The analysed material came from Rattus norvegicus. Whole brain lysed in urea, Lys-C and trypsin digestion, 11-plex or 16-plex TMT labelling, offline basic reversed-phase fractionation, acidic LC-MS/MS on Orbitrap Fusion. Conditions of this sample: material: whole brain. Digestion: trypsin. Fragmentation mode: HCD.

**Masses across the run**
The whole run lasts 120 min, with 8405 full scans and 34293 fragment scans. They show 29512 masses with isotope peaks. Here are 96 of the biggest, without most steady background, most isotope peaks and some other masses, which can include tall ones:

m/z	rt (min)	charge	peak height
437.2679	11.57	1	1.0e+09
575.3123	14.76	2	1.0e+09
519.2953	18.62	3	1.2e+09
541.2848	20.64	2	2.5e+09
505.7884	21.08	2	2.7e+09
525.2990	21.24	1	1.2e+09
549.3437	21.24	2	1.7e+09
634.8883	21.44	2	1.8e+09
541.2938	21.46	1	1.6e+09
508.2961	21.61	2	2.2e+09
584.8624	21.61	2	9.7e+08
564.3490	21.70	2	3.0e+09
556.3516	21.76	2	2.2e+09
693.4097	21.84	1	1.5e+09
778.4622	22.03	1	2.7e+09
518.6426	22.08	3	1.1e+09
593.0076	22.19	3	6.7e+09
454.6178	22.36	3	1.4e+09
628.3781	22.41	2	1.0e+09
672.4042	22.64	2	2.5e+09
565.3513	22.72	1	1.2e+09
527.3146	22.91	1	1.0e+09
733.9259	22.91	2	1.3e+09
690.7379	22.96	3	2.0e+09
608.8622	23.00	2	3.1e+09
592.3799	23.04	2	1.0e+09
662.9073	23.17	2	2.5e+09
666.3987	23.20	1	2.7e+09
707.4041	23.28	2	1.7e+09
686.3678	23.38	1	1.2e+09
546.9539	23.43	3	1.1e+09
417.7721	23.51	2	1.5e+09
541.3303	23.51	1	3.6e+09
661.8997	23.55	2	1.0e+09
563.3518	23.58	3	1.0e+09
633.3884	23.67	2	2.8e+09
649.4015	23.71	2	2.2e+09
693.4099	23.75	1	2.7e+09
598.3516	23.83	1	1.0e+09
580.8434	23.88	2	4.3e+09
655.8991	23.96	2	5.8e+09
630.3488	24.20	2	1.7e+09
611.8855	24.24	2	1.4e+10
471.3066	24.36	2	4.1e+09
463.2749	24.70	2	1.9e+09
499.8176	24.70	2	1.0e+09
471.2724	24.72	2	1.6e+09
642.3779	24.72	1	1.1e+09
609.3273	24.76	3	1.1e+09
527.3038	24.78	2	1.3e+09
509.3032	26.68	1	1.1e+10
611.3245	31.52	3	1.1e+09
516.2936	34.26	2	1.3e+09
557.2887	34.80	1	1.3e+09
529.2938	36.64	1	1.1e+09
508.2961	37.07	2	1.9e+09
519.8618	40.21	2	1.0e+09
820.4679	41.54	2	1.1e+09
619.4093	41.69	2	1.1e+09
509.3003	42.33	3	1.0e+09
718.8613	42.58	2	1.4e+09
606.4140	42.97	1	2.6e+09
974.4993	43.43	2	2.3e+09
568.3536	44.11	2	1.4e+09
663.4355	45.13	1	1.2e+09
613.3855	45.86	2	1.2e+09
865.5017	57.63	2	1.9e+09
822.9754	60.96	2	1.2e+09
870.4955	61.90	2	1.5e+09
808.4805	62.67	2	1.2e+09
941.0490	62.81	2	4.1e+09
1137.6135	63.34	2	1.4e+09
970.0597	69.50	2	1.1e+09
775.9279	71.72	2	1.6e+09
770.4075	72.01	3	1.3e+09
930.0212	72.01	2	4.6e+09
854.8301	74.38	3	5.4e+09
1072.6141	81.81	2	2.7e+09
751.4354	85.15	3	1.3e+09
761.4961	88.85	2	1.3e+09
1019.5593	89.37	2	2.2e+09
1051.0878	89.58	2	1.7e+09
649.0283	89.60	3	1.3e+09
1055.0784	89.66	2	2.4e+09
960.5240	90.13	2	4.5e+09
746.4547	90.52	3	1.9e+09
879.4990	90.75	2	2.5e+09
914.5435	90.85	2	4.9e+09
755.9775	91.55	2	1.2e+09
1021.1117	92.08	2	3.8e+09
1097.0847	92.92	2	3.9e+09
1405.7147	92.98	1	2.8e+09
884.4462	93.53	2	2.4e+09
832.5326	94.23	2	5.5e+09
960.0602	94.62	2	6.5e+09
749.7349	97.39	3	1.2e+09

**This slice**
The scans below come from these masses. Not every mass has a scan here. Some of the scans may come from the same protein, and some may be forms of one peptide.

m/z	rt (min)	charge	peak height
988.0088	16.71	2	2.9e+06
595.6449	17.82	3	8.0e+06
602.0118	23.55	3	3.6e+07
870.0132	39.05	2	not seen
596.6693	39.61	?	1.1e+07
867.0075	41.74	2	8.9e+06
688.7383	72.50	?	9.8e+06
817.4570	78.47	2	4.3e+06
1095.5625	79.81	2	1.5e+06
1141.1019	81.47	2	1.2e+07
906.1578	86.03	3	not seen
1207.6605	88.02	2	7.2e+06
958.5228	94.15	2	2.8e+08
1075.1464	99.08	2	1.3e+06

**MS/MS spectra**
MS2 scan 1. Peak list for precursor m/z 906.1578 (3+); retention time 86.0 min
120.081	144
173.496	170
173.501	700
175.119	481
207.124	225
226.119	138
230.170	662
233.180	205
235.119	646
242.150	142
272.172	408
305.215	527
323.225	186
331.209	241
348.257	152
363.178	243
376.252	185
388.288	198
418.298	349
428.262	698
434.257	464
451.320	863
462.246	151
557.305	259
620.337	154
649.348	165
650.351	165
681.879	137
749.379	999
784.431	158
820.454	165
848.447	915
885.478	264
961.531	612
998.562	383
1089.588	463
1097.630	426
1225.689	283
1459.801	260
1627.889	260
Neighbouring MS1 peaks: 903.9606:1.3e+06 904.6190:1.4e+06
Matched peaks: y1 +R 175.119, y3 +GV 331.209, y5 +PE 557.305, y7 +NL 784.431, y8 +T 885.478, y9 +I 998.562, y10 +V 1097.630, y11 +Q 1225.689, y12^2+ +H 681.879, y13 +P 1459.801, y15 +PA 1627.889, b1 +(tmtpro)-E 434.257, b2 +W 620.337, b3 +E 749.379, b4 +V 848.447, b5 +L 961.531, b6 +Q 1089.588, a4 820.454, int. PH-CO 207.124, int. QP 226.119, int. PH 235.119, int. LQ 242.150, int. PHQ 363.178, int. PHQV 462.246, whole tag 305.215
Suggested sequence: (tmtpro)-EWEVLQPAPHQVITNLPEGVR
Confidence: highly likely, 90%
From: Nuclear receptor co-repressor 1 (Ncor1, A0A8I6APG3)

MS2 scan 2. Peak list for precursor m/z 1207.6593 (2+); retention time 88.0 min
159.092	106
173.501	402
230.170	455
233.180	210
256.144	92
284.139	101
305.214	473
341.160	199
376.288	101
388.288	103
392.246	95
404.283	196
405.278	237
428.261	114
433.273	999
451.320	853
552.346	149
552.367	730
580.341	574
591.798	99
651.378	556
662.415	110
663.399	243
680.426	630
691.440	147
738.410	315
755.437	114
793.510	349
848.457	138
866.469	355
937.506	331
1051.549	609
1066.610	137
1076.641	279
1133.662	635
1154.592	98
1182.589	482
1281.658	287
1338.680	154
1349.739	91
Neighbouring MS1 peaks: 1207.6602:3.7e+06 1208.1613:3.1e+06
Matched peaks: y1 +K(tmtpro) 451.320, y2 +T 552.367, y3 +Q 680.426, y4 +I 793.510, y6 +PW 1076.641, y7 +G 1133.662, b1 +(tmtpro)-Q 433.273, b2 +F 580.341, b3 +A 651.378, b4 +S 738.410, b5 +Q 866.469, b6 +A 937.506, b7 +N 1051.549, b8 +M 1182.589, b9 +V 1281.658, b10 +G 1338.680, y3-H2O 662.415, y3-NH3 663.399, b5-H2O 848.457, a1 405.278, a2 552.346, a8 1154.592, int. PW-CO 256.144, int. PW 284.139, int. GPW 341.160, immonium W 159.092, whole tag 305.214
Suggested sequence: (tmtpro)-QFASQANMVGPWIQTK(tmtpro)
Confidence: almost certain, 99%
From: Alpha-actinin-4 (Actn4, Q9QXQ0)

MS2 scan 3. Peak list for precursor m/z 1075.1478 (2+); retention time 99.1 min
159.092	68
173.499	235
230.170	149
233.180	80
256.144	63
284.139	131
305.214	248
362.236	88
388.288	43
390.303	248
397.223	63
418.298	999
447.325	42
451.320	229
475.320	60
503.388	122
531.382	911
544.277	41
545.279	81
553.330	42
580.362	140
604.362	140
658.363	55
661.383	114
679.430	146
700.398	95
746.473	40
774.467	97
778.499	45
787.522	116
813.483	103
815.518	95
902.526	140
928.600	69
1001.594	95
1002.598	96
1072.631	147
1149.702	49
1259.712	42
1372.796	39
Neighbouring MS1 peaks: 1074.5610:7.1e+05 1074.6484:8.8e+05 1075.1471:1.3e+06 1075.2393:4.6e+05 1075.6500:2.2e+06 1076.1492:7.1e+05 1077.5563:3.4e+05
Matched peaks: y1 +K(tmtpro) 451.320, y2 +E 580.362, y3 +V 679.430, y4 +V 778.499, b1 +(tmtpro)-G 362.236, b2 +L 475.320, b3 +E 604.362, b4 +G 661.383, b5 +L 774.467, b6 +Q 902.526, b7 +V 1001.594, b8 +A 1072.631, a2 447.325, a5 746.473, immonium W 159.092, whole tag 305.214, b7 M+1 1002.598
Suggested sequence: (tmtpro)-GLEGLQVAWLVVEK(tmtpro)
Confidence: almost certain, 99%
From: Mitogen-activated protein kinase kinase kinase 20 (Map3k20, D4AE17)

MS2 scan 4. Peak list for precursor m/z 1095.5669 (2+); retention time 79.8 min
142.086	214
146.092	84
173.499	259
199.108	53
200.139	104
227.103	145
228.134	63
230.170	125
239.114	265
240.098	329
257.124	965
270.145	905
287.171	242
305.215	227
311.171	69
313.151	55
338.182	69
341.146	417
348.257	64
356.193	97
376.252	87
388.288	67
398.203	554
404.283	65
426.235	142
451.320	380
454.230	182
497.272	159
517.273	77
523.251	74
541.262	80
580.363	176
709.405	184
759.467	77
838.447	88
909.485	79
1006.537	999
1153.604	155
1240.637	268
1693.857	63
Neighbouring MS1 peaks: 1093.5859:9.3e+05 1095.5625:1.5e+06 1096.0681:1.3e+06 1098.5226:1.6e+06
Matched peaks: y1 +K(tmtpro) 451.320, y2 +E 580.363, y3 +E 709.405, y4 +E 838.447, y5 +A 909.485, y6 +P 1006.537, y7 +F 1153.604, y8 +S 1240.637, y12 1693.857, b1 +(ac)-V 142.086, b2 +Q 270.145, b3 +Q 398.203, b4 +V 497.272, int. PE-CO 199.108, int. QV-CO 200.139, int. PE 227.103, int. QV 228.134, int. QQ 257.124, int. PEN 341.146, int. QQV 356.193, int. QVPE 454.230, int. PENIS 541.262, whole tag 305.215
Suggested sequence: (ac)-VQQVPENISFPAEEEK(tmtpro)
Confidence: almost certain, 99%
From: Isoleucine--tRNA ligase, cytoplasmic (Iars1, F1LS86)

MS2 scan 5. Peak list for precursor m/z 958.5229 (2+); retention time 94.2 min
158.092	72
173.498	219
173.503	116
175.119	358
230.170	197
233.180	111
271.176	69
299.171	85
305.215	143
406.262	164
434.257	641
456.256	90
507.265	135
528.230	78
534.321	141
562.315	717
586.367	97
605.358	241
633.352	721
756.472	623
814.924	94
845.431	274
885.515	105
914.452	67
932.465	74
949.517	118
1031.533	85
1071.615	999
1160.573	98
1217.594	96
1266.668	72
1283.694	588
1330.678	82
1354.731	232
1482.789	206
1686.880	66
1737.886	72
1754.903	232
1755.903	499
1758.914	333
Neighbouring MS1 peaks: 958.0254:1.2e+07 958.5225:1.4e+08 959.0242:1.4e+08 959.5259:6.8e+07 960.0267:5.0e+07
Matched peaks: y1 +R 175.119, y5 586.367, y7 +GL 756.472, y8 +E 885.515, y10 +SV 1071.615, y12 +PD 1283.694, y13 +A 1354.731, y14 +Q 1482.789, b1 +(tmtpro)-E 434.257, b2 +Q 562.315, b3 +A 633.352, b5 +PD 845.431, b6 +S 932.465, b7 +V 1031.533, b8 +E 1160.573, b9 +G 1217.594, b10 +L 1330.678, y1-NH3 158.092, y2-NH3 271.176, y4-NH3 456.256, y12-NH3 1266.668, b6-H2O 914.452, a1 406.262, a2 534.321, a3 605.358, parent-H2O^2+ 949.517, int. LNA 299.171, int. PDSVE 528.230, whole tag 305.215
Suggested sequence: (tmtpro)-EQAPDSVEGLLNALR
Confidence: almost certain, 99%
From: CYFIP related Rac1 interactor A (Cyria, A6HAQ2)

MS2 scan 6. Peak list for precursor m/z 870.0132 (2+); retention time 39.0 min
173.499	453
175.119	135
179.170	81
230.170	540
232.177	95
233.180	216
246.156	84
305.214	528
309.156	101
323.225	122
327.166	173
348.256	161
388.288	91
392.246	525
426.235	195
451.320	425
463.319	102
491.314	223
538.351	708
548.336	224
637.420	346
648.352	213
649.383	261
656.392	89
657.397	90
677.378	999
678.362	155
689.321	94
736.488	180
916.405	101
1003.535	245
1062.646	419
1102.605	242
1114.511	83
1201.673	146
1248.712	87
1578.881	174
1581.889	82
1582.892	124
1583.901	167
Matched peaks: y1 +K(tmtpro) 451.320, y2 +S 538.351, y3 +V 637.420, y4 +V 736.488, y7 +PTQ 1062.646, y9 +GE 1248.712, b1 +(tmtpro)-S 392.246, b2 +V 491.314, b3 +G 548.336, b4 +E 677.378, b7 +PTQ 1003.535, b8 +V 1102.605, b9 +V 1201.673, a2 463.319, a4 649.383, int. PTQ-H2O 309.156, int. PTQ 327.166, int. PTQV 426.235, whole tag 305.214
Suggested sequence: (tmtpro)-SVGEPTQVVSK(tmtpro)
Confidence: almost certain, 99%
From: Ral guanine nucleotide dissociation stimulator like 1 (Ralgdsl1, D3ZS31)

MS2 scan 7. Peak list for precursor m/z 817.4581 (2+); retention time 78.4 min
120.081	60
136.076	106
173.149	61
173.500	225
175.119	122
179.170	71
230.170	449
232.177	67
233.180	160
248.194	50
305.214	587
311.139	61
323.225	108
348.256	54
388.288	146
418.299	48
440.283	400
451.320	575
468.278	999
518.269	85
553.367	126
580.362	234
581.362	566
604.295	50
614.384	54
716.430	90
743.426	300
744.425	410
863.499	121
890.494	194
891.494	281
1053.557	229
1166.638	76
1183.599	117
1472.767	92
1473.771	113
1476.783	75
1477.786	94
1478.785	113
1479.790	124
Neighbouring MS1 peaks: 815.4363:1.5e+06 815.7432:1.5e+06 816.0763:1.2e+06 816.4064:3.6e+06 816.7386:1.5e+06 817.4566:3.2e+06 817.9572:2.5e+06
Matched peaks: y1 +K(tmtpro) 451.320, y2 +E 580.362, y3 +Y 743.426, y4 +F 890.494, y5 +Y 1053.557, y6 +I 1166.638, b1 +(tmtpro)-Y 468.278, b2 +I 581.362, b3 +Y 744.425, b4 +F 891.494, b6 +YE 1183.599, a1 440.283, a2 553.367, a3 716.430, a4 863.499, int. YF 311.139, immonium F 120.081, immonium Y 136.076, whole tag 305.214
Suggested sequence: (tmtpro)-YIYFYEK(tmtpro)
Confidence: highly likely, 95%
From: Vacuolar protein sorting-associated protein 35 (Vps35, A0A8I6AI89)

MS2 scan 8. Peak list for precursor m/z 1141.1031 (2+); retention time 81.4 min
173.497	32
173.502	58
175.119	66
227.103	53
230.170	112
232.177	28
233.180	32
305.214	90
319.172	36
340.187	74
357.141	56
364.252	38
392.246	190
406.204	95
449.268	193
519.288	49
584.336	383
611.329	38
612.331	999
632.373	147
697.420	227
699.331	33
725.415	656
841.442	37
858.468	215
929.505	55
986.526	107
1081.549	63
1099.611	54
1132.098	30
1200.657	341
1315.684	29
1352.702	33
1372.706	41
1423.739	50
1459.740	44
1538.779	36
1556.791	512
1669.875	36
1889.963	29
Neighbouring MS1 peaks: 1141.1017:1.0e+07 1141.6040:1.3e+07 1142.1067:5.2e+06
Matched peaks: y1 +R 175.119, y3 +SG 319.172, y4 +S 406.204, y5 +L 519.288, y6 +L 632.373, y8 +PE 858.468, y9 +A 929.505, y10 +G 986.526, y11 +L 1099.611, y12 +T 1200.657, y13 +D 1315.684, y14 +G 1372.706, y15 +S 1459.740, y16 +P 1556.791, y17 +I 1669.875, y19 +GY 1889.963, b1 +(tmtpro)-S 392.246, b2 +G 449.268, b3 +Y 612.331, b4 +I 725.415, b8 1081.549, b11 +TLG 1352.702, b12 +A 1423.739, y8-NH3 841.442, y16-H2O 1538.779, a1 364.252, a3 584.336, a4 697.420, parent-H2O^2+ 1132.098, int. PE 227.103, int. PEL 340.187, int. PSGD 357.141, whole tag 305.214
Suggested sequence: (tmtpro)-SGYIPSGDTLGAPELLSSGR
Confidence: almost certain, 99%
From: Tensin 1 (Tns1, A0A8I6A656)

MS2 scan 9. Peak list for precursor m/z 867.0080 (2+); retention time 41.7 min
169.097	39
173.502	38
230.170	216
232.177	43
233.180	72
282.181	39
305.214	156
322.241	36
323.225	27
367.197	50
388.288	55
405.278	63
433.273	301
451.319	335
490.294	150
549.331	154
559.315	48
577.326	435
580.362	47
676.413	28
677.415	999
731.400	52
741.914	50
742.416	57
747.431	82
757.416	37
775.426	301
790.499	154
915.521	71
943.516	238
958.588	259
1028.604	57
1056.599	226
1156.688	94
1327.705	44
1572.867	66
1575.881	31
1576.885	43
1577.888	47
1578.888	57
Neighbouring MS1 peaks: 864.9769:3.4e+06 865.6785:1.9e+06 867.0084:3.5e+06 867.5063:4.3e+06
Matched peaks: y1 +K(tmtpro) 451.319, y2 +E 580.362, y3 +P 677.415, y4 +L 790.499, y6 +PA 958.588, y8 +PT 1156.688, b1 +(tmtpro)-Q 433.273, b2 +G 490.294, b3 +S 577.326, b5 +PT 775.426, b7 +PA 943.516, b8 +L 1056.599, b3-H2O 559.315, b5-H2O 757.416, a1 405.278, a3 549.331, a5 747.431, a7 915.521, a8 1028.604, int. PA 169.097, int. PAL 282.181, int. PTPA 367.197, whole tag 305.214
Suggested sequence: (tmtpro)-QGSPTPALPEK(tmtpro)
Confidence: almost certain, 99%
From: Tensin 1 (Tns1, A0A8I6A656)

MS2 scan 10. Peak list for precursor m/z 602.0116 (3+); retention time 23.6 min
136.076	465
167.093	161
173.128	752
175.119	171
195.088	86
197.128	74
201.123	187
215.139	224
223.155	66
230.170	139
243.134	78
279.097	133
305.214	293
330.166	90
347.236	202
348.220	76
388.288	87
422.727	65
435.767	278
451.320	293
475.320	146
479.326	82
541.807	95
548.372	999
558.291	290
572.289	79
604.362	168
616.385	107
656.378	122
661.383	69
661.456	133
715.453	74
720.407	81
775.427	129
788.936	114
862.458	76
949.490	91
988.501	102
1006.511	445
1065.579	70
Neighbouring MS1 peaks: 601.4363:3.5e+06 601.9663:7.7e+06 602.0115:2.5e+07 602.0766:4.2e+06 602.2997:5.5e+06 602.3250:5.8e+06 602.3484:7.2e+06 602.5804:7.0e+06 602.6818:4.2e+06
Matched peaks: y1 +K(tmtpro) 451.320, y2 +P 548.372, y3 +L 661.456, b2 +(tmtpro)-GI 475.320, b3 +E 604.362, b4 +G 661.383, b5 +N 775.427, b6 +S 862.458, b7 +S 949.490, b8 +G 1006.511, b9^2+ +H 572.289, b8-H2O 988.501, whole tag 305.214
Suggested sequence: (tmtpro)-GIEGNSSGHLPK(tmtpro)
Confidence: almost certain, 99%
From: Zinc finger C2HC domain-containing protein 1A (Zc2hc1a, A0A8I6AU51)

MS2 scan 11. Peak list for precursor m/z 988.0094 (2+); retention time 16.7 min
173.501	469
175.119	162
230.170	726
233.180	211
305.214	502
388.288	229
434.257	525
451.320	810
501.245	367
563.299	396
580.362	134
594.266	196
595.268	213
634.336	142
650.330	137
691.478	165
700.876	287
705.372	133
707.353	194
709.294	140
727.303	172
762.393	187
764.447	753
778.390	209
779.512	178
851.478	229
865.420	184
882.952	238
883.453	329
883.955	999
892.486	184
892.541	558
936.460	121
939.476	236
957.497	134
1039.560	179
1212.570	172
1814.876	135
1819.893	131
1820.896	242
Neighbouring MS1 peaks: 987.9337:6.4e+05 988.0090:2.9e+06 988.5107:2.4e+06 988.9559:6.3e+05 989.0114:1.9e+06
Matched peaks: y1 +K(tmtpro) 451.320, y2 +E 580.362, y4 +PS 764.447, y5 +S 851.478, y7 +ST 1039.560, b1 +(tmtpro)-E 434.257, b2 +E 563.299, b3 +S 650.330, b4 +G 707.353, b5 +A 778.390, b6 +S 865.420, b7 +A 936.460, whole tag 305.214
Suggested sequence: (tmtpro)-EESGASASTSPSEK(tmtpro)
Confidence: almost certain, 99%
From: ubiquitinyl hydrolase 1 (Otud7a, A0ABK0LYK0)

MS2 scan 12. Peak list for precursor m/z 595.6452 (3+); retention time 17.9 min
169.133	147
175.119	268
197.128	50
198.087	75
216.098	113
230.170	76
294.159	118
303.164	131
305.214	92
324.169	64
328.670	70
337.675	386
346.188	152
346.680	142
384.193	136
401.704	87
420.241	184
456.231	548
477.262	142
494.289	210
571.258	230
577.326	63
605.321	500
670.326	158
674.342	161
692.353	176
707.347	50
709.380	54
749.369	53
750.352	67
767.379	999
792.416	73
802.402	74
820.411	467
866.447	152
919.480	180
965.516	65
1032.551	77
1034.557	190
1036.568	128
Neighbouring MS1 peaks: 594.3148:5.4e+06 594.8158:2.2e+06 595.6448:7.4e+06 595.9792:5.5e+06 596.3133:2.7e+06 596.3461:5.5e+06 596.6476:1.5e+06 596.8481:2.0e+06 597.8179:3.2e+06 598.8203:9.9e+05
Matched peaks: y1 +R 175.119, y4 +GSH 456.231, y5 +D 571.258, y6 +V 670.326, y7 +P 767.379, y7^2+ 384.193, y8 +V 866.447, y9 +V 965.516, b1 +(tmtpro)-D 420.241, b2 +G 477.262, b3 +Q 605.321, b4 +S 692.353, b5 +Q 820.411, b6 +V 919.480, y7-H2O 749.369, y7-NH3 750.352, b4-H2O 674.342, b5-H2O 802.402, a3 577.326, a5 792.416, int. VP-CO 169.133, int. VP 197.128, int. QS-H2O 198.087, int. QS 216.098, whole tag 305.214
Suggested sequence: (tmtpro)-DGQSQVVPVDGSHR
Confidence: almost certain, 99%
From: Tenascin XB (Tnxb, A0A8I6AJ44)

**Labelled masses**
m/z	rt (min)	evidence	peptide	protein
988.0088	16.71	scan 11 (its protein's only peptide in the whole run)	(tmtpro)-EESGASASTSPSEK(tmtpro)	Otud7a (rests on one peptide)
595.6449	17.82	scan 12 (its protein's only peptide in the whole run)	(tmtpro)-DGQSQVVPVDGSHR	Tnxb (rests on one peptide)
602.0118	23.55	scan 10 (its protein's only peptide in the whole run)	(tmtpro)-GIEGNSSGHLPK(tmtpro)	Zc2hc1a (rests on one peptide)
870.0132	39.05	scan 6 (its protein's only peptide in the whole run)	(tmtpro)-SVGEPTQVVSK(tmtpro)	Ralgdsl1 (rests on one peptide)
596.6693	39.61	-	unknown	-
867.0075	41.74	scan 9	(tmtpro)-QGSPTPALPEK(tmtpro)	Tns1
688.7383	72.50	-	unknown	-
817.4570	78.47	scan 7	(tmtpro)-YIYFYEK(tmtpro)	Vps35
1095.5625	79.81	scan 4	(ac)-VQQVPENISFPAEEEK(tmtpro)	Iars1
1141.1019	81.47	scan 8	(tmtpro)-SGYIPSGDTLGAPELLSSGR	Tns1
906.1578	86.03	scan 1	(tmtpro)-EWEVLQPAPHQVITNLPEGVR	Ncor1
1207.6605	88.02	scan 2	(tmtpro)-QFASQANMVGPWIQTK(tmtpro)	Actn4
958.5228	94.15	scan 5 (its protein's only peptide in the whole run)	(tmtpro)-EQAPDSVEGLLNALR	Cyria (rests on one peptide)
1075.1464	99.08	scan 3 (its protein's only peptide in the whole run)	(tmtpro)-GLEGLQVAWLVVEK(tmtpro)	Map3k20 (rests on one peptide)

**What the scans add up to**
- Scans 8 and 9: 2 peptides of Tensin 1 (Tns1, A0A8I6A656). These scans cover residues 949-968 and 1559-1569 of its 1916 residues.